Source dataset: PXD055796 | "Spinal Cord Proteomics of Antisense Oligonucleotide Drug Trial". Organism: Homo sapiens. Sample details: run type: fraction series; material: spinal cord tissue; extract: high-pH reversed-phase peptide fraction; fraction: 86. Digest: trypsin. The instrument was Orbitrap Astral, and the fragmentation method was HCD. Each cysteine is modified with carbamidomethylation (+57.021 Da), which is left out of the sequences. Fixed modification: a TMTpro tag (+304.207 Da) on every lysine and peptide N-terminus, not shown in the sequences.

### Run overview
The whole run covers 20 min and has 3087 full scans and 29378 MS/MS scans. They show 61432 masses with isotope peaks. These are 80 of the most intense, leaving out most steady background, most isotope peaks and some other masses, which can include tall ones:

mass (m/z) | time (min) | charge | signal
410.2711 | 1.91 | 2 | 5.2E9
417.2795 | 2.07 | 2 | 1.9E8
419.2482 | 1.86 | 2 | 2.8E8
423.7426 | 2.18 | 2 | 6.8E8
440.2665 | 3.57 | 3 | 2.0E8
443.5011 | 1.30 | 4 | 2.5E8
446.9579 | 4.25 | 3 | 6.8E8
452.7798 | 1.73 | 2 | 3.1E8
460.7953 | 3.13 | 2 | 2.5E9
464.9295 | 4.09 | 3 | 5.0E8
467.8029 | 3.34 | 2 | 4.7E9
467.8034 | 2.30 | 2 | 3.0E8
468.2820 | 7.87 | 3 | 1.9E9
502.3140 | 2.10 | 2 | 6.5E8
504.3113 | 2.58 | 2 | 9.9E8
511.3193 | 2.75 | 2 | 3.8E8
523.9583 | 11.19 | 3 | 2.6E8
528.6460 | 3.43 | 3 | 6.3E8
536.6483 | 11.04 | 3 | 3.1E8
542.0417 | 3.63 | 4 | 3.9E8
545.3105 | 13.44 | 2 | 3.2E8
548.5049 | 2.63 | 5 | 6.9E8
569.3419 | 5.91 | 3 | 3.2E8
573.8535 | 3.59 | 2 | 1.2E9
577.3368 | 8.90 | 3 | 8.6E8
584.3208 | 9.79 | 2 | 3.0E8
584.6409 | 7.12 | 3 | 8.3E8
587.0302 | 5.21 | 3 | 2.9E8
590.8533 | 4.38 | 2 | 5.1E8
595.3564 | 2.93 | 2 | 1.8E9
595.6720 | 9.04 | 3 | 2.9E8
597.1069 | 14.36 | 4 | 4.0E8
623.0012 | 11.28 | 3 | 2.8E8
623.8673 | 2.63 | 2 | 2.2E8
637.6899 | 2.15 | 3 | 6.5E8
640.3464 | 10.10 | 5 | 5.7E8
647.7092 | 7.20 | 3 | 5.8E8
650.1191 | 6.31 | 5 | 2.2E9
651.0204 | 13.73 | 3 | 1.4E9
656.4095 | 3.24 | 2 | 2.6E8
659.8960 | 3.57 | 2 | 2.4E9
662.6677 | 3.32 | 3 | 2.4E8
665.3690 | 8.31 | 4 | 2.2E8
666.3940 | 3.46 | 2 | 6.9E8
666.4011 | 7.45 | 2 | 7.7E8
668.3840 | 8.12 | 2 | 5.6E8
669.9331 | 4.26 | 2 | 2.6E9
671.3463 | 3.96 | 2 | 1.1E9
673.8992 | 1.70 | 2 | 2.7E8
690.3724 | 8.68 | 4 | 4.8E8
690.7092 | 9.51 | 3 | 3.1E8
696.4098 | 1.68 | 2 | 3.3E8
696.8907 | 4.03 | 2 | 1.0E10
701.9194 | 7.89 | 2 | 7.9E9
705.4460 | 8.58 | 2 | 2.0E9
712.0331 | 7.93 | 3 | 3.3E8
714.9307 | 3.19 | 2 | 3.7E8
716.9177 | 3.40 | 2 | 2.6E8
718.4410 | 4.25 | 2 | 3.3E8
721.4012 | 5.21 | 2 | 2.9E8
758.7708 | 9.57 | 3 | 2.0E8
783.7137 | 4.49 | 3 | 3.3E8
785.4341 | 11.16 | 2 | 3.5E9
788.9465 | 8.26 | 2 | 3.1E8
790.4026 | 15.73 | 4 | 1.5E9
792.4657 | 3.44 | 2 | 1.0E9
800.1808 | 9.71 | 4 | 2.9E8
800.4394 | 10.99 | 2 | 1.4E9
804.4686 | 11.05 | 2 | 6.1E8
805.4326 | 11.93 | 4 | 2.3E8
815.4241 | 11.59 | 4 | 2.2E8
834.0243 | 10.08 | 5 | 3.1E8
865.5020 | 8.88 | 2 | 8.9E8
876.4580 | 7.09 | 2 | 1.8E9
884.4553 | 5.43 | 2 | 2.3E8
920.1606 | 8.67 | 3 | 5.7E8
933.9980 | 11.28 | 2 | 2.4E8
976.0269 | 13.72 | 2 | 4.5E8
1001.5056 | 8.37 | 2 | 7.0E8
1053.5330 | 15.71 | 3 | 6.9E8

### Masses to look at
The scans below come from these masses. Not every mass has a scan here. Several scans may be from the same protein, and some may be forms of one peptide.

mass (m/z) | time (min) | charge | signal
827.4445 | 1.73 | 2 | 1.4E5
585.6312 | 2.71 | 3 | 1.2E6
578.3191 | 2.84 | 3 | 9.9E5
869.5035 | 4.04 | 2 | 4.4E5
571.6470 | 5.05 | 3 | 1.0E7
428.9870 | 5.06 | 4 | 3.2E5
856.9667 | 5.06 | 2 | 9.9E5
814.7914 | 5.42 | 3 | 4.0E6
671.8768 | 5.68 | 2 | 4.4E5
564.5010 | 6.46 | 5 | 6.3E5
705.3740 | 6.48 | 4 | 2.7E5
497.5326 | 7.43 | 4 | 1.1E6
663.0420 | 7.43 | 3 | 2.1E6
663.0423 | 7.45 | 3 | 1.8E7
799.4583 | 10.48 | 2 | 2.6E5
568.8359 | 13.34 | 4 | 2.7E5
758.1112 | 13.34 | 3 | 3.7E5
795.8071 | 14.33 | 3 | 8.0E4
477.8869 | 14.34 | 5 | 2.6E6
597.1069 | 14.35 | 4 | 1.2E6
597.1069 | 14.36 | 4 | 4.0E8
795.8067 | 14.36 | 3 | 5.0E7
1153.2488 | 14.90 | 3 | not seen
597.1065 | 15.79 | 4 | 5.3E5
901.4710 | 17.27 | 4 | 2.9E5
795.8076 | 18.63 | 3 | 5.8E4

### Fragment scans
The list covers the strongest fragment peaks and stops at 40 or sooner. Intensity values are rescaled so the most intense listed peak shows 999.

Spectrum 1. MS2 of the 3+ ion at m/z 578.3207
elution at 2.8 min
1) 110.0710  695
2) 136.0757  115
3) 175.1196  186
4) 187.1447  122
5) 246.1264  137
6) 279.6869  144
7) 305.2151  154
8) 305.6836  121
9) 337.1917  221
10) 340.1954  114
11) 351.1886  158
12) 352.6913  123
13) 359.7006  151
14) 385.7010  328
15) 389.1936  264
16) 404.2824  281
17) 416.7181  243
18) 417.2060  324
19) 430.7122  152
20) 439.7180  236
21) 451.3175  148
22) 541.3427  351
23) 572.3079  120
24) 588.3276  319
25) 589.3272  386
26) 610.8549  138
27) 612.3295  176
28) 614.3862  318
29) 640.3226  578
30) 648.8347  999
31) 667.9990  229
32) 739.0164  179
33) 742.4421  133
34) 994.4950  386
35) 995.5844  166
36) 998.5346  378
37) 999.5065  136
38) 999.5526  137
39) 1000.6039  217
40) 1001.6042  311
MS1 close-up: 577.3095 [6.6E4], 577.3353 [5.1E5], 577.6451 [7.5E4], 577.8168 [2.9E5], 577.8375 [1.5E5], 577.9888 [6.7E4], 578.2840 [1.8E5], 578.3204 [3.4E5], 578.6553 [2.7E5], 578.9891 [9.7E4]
Best hit: DGYHTLQYK
How sure: 0.98
Fragment annotation:
- immonium H, 110.0710
- immonium Y, 136.0757
- cleaved tag, 305.2151
- b4++, 389.1936
- b5-H2O++, 430.7122
- b5++, 439.7180
- y1+, 451.3175
- a3+, 612.3295
- y2+, 614.3862
- b3+, 640.3226
- y3+, 742.4421

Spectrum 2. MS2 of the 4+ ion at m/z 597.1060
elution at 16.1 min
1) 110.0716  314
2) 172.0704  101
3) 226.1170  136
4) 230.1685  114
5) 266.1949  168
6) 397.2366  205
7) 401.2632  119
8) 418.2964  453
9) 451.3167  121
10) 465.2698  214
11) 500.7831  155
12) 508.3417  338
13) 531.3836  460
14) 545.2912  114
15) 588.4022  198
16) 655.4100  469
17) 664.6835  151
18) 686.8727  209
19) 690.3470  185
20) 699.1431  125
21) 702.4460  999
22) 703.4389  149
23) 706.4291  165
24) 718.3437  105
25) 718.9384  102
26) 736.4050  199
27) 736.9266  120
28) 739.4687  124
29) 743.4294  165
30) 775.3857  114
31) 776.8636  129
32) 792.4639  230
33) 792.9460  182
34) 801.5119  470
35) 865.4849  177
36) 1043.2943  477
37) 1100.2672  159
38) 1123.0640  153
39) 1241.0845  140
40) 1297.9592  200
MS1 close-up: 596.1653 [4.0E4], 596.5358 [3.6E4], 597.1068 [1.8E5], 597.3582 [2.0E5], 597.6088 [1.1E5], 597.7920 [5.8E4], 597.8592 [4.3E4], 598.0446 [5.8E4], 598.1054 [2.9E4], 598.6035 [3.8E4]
Best hit: LLGNVLVCVLAHHFGK
How sure: 0.99
Fragment annotation:
- immonium H, 110.0716
- internal GN, 172.0704
- b1+, 418.2964
- y1+, 451.3167
- y5++, 465.2698
- y6++, 500.7831
- y2+, 508.3417
- b2+, 531.3836
- b3+, 588.4022
- y3+, 655.4100
- y9++, 686.8727
- b4+, 702.4460
- y10++, 736.4050
- y4+, 792.4639
- y11++, 792.9460
- b5+, 801.5119

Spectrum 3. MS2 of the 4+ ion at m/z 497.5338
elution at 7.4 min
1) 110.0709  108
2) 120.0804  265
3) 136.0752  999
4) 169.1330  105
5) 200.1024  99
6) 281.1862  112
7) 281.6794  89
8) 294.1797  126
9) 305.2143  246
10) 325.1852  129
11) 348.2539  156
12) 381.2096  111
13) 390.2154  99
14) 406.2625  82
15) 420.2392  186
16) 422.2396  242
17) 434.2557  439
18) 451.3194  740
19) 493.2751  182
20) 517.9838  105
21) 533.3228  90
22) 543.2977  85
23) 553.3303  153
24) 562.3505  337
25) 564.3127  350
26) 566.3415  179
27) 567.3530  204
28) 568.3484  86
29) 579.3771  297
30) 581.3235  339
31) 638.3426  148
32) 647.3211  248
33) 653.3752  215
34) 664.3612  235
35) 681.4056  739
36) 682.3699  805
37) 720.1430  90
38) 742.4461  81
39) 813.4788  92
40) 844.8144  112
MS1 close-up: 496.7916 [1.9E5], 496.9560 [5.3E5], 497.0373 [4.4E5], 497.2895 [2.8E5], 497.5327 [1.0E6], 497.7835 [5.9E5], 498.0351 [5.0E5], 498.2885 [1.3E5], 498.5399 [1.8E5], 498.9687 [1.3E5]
Best hit: EFTPPVQAAYQK
How sure: 0.99
Fragment annotation:
- immonium F, 120.0804
- immonium Y, 136.0752
- internal QA, 200.1024
- y2-NH3++, 281.6794
- internal PPV, 294.1797
- cleaved tag, 305.2143
- internal PVQ, 325.1852
- a1+, 406.2625
- internal PPVQ, 422.2396
- b1+, 434.2557
- y1+, 451.3194
- precursor-NH3++++, 493.2751
- a2+, 553.3303
- y2-NH3+, 562.3505
- internal PPVQAA, 564.3127
- y2+, 579.3771
- b2+, 581.3235
- y9++, 653.3752
- b3-H2O+, 664.3612
- b3+, 682.3699
- y3+, 742.4461
- y4+, 813.4788

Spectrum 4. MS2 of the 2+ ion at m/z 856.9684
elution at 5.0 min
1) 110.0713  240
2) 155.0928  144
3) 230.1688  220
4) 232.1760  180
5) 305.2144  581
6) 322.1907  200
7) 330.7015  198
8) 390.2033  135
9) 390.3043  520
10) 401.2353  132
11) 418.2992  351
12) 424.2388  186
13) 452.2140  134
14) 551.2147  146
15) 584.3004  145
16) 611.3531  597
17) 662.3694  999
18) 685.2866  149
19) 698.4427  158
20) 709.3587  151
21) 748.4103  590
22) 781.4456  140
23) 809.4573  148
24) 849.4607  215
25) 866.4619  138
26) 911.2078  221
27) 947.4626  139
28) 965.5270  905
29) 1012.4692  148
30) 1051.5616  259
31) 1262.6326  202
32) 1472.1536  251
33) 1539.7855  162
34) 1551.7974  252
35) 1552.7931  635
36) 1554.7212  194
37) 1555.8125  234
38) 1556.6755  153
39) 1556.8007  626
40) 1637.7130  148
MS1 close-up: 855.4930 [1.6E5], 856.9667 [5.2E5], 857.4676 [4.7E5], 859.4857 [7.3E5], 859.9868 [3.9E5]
Best hit: IEDFGVHCK
How sure: 0.99
Fragment annotation:
- immonium H, 110.0713
- cleaved tag, 305.2144
- a1+, 390.3043
- b1+, 418.2992
- y4++, 424.2388
- y2+, 611.3531
- b3+, 662.3694
- y3+, 748.4103
- b5+, 866.4619
- b6+, 965.5270
- y6+, 1051.5616
- b8+, 1262.6326

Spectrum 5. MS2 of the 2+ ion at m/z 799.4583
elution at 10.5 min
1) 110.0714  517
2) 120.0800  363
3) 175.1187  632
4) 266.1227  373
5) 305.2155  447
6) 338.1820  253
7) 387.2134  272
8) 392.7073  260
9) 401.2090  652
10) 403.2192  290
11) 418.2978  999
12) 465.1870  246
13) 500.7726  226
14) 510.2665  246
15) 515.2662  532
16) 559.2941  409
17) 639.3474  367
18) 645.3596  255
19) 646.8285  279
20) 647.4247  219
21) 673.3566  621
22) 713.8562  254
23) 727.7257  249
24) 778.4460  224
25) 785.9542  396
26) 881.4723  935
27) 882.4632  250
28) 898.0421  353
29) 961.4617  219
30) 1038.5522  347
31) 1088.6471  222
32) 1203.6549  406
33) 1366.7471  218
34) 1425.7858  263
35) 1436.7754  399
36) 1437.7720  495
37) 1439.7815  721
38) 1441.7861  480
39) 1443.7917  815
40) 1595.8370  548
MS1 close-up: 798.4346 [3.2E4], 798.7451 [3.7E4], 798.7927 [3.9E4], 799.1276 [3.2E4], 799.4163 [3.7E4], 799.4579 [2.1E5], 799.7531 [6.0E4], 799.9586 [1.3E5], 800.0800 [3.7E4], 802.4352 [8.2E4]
Best hit: LSLDIEIATYR
How sure: 0.90
Fragment annotation:
- y1+, 175.1187
- cleaved tag, 305.2155
- y2+, 338.1820
- b1+, 418.2978
- y4+, 510.2665
- b7+, 1088.6471

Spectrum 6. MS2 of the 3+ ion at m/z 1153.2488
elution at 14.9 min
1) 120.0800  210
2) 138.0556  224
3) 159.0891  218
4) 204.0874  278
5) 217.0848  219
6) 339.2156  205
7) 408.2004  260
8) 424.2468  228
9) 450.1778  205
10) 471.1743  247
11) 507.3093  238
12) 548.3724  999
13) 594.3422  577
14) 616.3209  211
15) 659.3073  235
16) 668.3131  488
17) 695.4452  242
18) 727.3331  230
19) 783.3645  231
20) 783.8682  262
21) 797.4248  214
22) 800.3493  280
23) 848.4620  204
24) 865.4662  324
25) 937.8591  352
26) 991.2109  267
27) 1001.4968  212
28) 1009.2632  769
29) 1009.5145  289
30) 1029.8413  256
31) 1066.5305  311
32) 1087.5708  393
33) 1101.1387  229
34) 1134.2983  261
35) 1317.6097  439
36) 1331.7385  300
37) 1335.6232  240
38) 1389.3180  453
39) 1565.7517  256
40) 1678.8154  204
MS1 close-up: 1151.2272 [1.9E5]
Best hit: TTSPSSPEEDVMLGSLTFSVDYNFPK isolated at M+1
How sure: 0.90
Fragment annotation:
- immonium F, 120.0800
- internal PEED, 471.1743
- b2+, 507.3093
- y2+, 548.3724
- b3+, 594.3422
- y3+, 695.4452
- b6+, 865.4662
- y6+, 1087.5708
- b10-H2O+, 1317.6097
- b10+, 1335.6232
- b13+, 1678.8154

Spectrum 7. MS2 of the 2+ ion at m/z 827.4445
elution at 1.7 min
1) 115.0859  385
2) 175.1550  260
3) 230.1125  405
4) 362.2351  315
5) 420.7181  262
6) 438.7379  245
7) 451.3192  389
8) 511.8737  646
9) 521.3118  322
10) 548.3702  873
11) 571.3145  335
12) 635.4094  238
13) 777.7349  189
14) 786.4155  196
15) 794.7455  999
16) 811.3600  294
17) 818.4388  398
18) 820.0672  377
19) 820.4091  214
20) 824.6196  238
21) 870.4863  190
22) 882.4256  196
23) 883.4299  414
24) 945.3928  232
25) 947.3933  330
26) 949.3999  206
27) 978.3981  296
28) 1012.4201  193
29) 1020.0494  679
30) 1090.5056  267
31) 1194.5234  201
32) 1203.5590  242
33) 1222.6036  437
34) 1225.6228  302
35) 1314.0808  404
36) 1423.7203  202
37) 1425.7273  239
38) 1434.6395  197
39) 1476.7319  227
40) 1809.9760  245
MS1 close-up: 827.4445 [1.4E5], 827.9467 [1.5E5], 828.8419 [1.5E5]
Best hit: FNNDSHSPK
How sure: 0.98
Fragment annotation:
- y1+, 451.3192
- y2+, 548.3702
- y3+, 635.4094
- precursor-H2O++, 818.4388
- b5+, 882.4256
- b8+, 1203.5590

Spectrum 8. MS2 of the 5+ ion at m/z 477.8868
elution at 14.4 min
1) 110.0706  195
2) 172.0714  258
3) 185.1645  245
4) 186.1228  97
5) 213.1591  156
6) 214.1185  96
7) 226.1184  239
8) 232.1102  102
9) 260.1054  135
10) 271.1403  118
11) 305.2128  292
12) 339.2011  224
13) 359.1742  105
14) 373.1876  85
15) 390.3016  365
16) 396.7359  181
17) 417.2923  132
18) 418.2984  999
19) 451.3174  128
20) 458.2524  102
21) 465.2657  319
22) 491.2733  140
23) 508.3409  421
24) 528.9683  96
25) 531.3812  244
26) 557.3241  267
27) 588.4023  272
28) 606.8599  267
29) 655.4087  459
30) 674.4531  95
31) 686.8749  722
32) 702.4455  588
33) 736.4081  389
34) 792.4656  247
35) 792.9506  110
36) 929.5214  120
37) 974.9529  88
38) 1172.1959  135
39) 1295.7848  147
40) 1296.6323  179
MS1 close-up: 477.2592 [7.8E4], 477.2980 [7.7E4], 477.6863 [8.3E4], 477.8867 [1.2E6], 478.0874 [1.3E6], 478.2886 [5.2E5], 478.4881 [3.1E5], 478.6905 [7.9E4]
Same neutral mass as scan 2, in a different charge state, but 2 min earlier. Recurring here: scan 2's y1+, y2+, y3+, y4+, y5++, y9++, y10++ and y11++.
Best hit: LLGNVLVCVLAHHFGK
How sure: 0.99
Fragment annotation:
- immonium H, 110.0706
- internal GN, 172.0714
- internal VL-CO, 185.1645
- internal NV-CO, 186.1228
- internal VL, 213.1591
- internal NV, 214.1185
- internal VC-CO, 232.1102
- internal VC, 260.1054
- internal GNV, 271.1403
- cleaved tag, 305.2128
- internal VCV, 359.1742
- internal LVC, 373.1876
- a1+, 390.3016
- y4++, 396.7359
- b1+, 418.2984
- y1+, 451.3174
- y9+++, 458.2524
- y5++, 465.2657
- y10+++, 491.2733
- y2+, 508.3409
- y11+++, 528.9683
- b2+, 531.3812
- y7++, 557.3241
- b3+, 588.4023
- y8++, 606.8599
- y3+, 655.4087
- a4+, 674.4531
- y9++, 686.8749
- b4+, 702.4455
- y10++, 736.4081
- y4+, 792.4656
- y11++, 792.9506
- y5+, 929.5214

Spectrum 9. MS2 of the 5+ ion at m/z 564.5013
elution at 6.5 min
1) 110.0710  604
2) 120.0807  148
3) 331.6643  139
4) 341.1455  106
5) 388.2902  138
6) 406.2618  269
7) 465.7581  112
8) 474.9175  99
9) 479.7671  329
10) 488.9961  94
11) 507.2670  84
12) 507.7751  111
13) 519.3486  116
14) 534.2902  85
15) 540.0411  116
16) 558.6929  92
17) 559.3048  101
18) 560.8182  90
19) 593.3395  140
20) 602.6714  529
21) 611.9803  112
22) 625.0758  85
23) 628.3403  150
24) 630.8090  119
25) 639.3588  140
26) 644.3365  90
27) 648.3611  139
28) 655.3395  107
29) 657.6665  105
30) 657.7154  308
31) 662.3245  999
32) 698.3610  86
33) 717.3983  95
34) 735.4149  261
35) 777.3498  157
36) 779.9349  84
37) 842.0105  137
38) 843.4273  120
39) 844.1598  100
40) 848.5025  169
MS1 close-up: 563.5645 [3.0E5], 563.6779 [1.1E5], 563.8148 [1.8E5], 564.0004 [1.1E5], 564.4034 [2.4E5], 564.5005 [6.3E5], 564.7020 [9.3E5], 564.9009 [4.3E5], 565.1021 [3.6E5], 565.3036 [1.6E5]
Best hit: TLSELHCDKLHVDPENFR
How sure: 0.99
Fragment annotation:
- immonium H, 110.0710
- immonium F, 120.0807
- y5++, 331.6643
- internal PEN, 341.1455
- b1+, 406.2618
- b2+, 519.3486
- b10+++, 602.6714
- y12+++, 611.9803
- b8++, 630.8090
- b11+++, 648.3611
- y13+++, 657.6665
- y5+, 662.3245
- b4-H2O+, 717.3983
- b4+, 735.4149
- y6+, 777.3498
- y10++, 779.9349
- b5+, 848.5025

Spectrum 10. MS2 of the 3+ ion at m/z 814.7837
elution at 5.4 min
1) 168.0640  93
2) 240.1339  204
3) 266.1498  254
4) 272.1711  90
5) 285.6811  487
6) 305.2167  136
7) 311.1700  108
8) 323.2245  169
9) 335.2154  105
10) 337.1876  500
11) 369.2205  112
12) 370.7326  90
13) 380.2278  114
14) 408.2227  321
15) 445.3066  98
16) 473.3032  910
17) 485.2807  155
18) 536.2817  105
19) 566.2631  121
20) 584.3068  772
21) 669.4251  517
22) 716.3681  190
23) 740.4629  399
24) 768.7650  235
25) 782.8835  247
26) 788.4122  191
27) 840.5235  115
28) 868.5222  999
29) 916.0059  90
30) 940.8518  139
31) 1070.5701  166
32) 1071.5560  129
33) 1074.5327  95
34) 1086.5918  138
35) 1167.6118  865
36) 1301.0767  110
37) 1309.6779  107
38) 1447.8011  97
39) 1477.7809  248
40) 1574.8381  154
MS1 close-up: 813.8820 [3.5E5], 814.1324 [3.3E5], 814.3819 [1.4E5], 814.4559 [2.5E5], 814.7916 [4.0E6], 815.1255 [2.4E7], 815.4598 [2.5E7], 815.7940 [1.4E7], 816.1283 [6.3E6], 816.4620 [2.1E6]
Best hit: PAPVAQPPAAAPPSAVGSSAAAPR
How sure: 0.99
Fragment annotation:
- internal PAA, 240.1339
- internal PPA, 266.1498
- y2+, 272.1711
- cleaved tag, 305.2167
- internal PAAA, 311.1700
- internal PPAA, 337.1876
- y9++, 408.2227
- a2+, 445.3066
- b2+, 473.3032
- y5+, 485.2807
- y13++, 584.3068
- b4+, 669.4251
- y8+, 716.3681
- b5+, 740.4629
- a6+, 840.5235
- b6+, 868.5222
- y12+, 1070.5701
- y13+, 1167.6118
- y15+, 1309.6779
- y17+, 1477.7809
- y18+, 1574.8381

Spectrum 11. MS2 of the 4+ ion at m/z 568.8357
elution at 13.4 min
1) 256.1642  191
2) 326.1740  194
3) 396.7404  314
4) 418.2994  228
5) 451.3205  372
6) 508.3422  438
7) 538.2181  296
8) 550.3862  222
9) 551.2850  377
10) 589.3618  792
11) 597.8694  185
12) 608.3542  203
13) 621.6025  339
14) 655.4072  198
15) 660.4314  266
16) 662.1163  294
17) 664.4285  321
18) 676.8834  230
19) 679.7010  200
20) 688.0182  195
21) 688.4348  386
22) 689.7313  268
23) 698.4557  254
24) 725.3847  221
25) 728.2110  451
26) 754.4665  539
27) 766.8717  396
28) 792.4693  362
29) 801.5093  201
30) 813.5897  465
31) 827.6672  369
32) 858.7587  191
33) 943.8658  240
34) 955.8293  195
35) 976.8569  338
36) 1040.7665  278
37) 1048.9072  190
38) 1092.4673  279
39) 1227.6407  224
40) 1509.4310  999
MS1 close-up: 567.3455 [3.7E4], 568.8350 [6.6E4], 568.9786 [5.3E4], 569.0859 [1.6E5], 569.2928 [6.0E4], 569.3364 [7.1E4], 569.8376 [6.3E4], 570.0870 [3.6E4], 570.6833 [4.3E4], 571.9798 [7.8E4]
Compared with scan 2, the neutral mass is about 113.08 Da lighter. Shared peaks include that scan's b1+, y1+, y2+, y3+ and y4+. Moved by the same mass: scan 2's b4+ to 589.3618 (b3+ here), b5+ to 688.4348 (b4+ here).
Best hit: LGNVLVCVLAHHFGK
How sure: 0.99
Fragment annotation:
- y4++, 396.7404
- b1+, 418.2994
- y1+, 451.3205
- y2+, 508.3422
- b3+, 589.3618
- y3+, 655.4072
- b4+, 688.4348
- y4+, 792.4693
- b5+, 801.5093

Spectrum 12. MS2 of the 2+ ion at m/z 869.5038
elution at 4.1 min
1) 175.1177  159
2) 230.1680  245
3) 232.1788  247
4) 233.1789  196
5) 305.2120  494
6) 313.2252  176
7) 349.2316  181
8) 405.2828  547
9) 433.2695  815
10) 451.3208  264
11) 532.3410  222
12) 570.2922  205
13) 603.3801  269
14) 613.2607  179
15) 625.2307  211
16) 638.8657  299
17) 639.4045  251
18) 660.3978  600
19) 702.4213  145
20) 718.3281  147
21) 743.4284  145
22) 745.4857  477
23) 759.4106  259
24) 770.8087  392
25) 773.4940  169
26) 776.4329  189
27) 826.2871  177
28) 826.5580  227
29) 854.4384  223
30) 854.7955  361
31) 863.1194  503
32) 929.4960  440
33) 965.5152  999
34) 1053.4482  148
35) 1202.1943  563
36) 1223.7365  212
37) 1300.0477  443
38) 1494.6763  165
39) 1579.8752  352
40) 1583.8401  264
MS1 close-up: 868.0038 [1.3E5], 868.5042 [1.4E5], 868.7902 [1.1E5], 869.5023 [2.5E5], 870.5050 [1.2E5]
Best hit: QVAGLPNN(+0.98)STK
How sure: 0.65
Alternatives: QVAGLPN(+0.98)NSTK 0.30
The peaks do not settle the modification site.
Fragment annotation (first sequence):
- cleaved tag, 305.2120
- a1+, 405.2828
- b1+, 433.2695
- y1+, 451.3208
- b2+, 532.3410
- b3+, 603.3801
- y3+, 639.4045
- b4+, 660.3978
- a5+, 745.4857
- b5+, 773.4940
- y6+, 965.5152

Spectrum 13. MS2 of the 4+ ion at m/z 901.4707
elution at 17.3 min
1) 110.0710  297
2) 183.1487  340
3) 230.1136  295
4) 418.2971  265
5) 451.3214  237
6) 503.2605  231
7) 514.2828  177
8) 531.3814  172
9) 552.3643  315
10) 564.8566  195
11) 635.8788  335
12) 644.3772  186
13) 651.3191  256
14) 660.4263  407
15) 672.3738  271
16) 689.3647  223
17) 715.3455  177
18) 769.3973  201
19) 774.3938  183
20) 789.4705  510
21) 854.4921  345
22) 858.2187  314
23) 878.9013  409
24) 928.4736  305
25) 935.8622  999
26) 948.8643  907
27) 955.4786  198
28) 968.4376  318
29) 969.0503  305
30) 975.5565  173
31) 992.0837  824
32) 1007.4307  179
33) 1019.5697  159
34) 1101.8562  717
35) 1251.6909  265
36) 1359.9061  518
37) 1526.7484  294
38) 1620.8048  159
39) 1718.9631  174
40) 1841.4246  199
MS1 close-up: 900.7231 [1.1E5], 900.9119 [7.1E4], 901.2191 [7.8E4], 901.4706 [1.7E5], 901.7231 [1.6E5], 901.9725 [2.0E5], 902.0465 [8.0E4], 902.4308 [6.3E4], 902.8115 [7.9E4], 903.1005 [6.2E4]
Best hit: LLEETQLDMNEFDNLLQPIIDTCTK isolated at M+1
How sure: 0.90
Fragment annotation:
- b1+, 418.2971
- y1+, 451.3214
- b2+, 531.3814
- y2+, 552.3643
- b3+, 660.4263
- b4+, 789.4705
- y5+, 928.4736
- y8+, 1251.6909
- b11+, 1620.8048

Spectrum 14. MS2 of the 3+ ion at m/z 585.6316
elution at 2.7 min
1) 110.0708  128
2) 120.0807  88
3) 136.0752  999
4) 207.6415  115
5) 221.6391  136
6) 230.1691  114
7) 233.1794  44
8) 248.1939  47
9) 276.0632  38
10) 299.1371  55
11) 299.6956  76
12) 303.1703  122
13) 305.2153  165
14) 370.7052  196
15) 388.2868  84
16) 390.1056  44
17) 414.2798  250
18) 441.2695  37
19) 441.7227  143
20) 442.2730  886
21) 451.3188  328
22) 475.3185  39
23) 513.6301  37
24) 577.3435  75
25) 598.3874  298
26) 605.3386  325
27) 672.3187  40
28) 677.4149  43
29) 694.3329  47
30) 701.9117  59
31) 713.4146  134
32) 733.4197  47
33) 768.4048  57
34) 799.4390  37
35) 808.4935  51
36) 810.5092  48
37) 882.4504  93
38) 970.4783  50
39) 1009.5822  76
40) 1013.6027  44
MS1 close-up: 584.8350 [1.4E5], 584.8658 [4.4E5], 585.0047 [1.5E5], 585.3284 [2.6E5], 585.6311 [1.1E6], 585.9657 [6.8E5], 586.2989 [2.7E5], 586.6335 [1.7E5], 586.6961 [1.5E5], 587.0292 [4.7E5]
Best hit: HYYNCDFK
How sure: 0.99
Fragment annotation:
- immonium H, 110.0708
- immonium F, 120.0807
- immonium Y, 136.0752
- b1++, 221.6391
- internal CD, 276.0632
- y2++, 299.6956
- b2++, 303.1703
- cleaved tag, 305.2153
- internal NCD, 390.1056
- a1+, 414.2798
- b4++, 441.7227
- b1+, 442.2730
- y1+, 451.3188
- a2+, 577.3435
- y2+, 598.3874
- b2+, 605.3386
- y3+, 713.4146
- b3+, 768.4048
- b4+, 882.4504
- y5-NH3+, 970.4783

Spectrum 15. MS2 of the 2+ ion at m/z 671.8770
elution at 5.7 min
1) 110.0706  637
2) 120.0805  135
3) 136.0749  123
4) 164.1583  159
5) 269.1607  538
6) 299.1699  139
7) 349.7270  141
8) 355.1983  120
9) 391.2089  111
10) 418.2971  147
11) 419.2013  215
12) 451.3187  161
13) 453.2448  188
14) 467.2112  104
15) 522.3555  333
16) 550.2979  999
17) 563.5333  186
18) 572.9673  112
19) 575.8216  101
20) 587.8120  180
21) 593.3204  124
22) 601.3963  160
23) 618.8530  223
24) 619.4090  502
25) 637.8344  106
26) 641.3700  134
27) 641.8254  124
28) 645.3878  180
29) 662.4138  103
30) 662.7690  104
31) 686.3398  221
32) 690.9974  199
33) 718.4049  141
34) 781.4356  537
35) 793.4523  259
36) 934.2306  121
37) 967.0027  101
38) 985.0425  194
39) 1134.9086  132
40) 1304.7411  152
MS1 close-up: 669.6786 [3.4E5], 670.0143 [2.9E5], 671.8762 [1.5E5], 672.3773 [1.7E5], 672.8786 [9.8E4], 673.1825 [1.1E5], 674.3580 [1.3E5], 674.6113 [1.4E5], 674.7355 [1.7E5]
Best hit: LSR(+0.98)MPPSHL
How sure: 0.90
Fragment annotation:
- immonium H, 110.0706
- y2+, 269.1607
- b1+, 418.2971
- internal PPSH, 419.2013
- y4+, 453.2448
- y5+, 550.2979
- b3-NH3+, 645.3878
- b3+, 662.4138
- b4+, 793.4523

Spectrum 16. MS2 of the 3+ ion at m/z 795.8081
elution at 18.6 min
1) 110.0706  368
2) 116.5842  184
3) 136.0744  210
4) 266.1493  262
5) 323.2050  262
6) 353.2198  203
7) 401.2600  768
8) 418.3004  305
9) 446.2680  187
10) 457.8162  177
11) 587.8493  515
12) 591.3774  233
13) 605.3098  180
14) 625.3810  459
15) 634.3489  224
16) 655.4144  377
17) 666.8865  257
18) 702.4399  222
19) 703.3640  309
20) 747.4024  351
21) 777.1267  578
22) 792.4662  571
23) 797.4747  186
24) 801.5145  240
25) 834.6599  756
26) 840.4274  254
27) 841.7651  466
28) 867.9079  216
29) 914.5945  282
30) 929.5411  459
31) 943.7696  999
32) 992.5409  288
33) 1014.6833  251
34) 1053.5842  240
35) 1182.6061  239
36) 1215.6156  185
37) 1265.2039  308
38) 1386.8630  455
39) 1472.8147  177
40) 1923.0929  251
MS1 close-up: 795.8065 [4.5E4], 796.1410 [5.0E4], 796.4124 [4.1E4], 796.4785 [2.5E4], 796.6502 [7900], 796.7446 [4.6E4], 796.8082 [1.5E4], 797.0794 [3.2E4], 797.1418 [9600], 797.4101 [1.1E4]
The same neutral mass as scan 8, at another charge, but 4 min later. Recurring here: scan 8's b1+, b4+, y3+, y4+ and y5+.
Best hit: LLGNVLVCVLAHHFGK
How sure: 0.90
Fragment annotation:
- immonium H, 110.0706
- b1+, 418.3004
- y3+, 655.4144
- b4+, 702.4399
- y4+, 792.4662
- b12++, 797.4747
- b5+, 801.5145
- b6+, 914.5945
- y5+, 929.5411

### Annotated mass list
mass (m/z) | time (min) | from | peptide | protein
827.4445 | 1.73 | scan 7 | FNNDSHSPK | ARHGAP12
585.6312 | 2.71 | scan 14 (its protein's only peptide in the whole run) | HYYNCDFK | CDC16 (rests on one peptide)
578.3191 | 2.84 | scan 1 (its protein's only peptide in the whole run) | DGYHTLQYK | DLGAP1 (rests on one peptide)
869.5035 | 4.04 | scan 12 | QVAGLPNN(+0.98)STK (site uncertain) | ARHGAP12
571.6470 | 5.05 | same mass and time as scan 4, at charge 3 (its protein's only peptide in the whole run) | IEDFGVHCK | COPS5 (rests on one peptide)
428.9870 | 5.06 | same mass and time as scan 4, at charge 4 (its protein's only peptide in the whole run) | IEDFGVHCK | COPS5 (rests on one peptide)
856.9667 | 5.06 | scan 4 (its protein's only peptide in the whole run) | IEDFGVHCK | COPS5 (rests on one peptide)
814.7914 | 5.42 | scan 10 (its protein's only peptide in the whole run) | PAPVAQPPAAAPPSAVGSSAAAPR | CHCHD2 (or a close relative) (rests on one peptide)
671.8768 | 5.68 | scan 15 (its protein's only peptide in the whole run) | LSR(+0.98)MPPSHL | DAO (rests on one peptide)
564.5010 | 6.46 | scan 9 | TLSELHCDKLHVDPENFR | HBB (or a close relative)
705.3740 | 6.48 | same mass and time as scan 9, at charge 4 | TLSELHCDKLHVDPENFR | HBB (or a close relative)
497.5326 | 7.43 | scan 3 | EFTPPVQAAYQK | HBB (or a close relative)
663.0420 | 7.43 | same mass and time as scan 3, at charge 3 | EFTPPVQAAYQK | HBB (or a close relative)
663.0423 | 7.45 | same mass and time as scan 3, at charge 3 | EFTPPVQAAYQK | HBB (or a close relative)
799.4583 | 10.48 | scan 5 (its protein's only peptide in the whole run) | LSLDIEIATYR | KRT73 (or a close relative), a contaminant (rests on one peptide)
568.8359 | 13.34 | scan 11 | LGNVLVCVLAHHFGK | HBB (or a close relative)
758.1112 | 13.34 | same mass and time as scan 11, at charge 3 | LGNVLVCVLAHHFGK | HBB (or a close relative)
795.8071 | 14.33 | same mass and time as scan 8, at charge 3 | LLGNVLVCVLAHHFGK | HBB (or a close relative)
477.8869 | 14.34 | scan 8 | LLGNVLVCVLAHHFGK | HBB (or a close relative)
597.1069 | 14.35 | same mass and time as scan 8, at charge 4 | LLGNVLVCVLAHHFGK | HBB (or a close relative)
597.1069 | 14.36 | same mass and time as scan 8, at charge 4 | LLGNVLVCVLAHHFGK | HBB (or a close relative)
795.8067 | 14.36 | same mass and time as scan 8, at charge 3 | LLGNVLVCVLAHHFGK | HBB (or a close relative)
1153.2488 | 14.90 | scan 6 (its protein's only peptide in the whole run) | TTSPSSPEEDVMLGSLTFSVDYNFPK isolated at M+1 | SYT11 (rests on one peptide)
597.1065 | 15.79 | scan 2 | LLGNVLVCVLAHHFGK | HBB (or a close relative)
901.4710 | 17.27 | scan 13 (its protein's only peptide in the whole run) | LLEETQLDMNEFDNLLQPIIDTCTK isolated at M+1 | CHERP (rests on one peptide)
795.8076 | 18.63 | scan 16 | LLGNVLVCVLAHHFGK | HBB (or a close relative)

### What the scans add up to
- Scans 2, 3, 8, 9, 11 and 16: 4 peptides of Hemoglobin subunit beta (HBB, P68871). These scans cover residues 88-133 of its 147 residues.
- Scans 7 and 12: 2 peptides of Rho GTPase-activating protein 12 (ARHGAP12, Q8IWW6). These scans cover residues 83-93 and 159-167 of its 846 residues.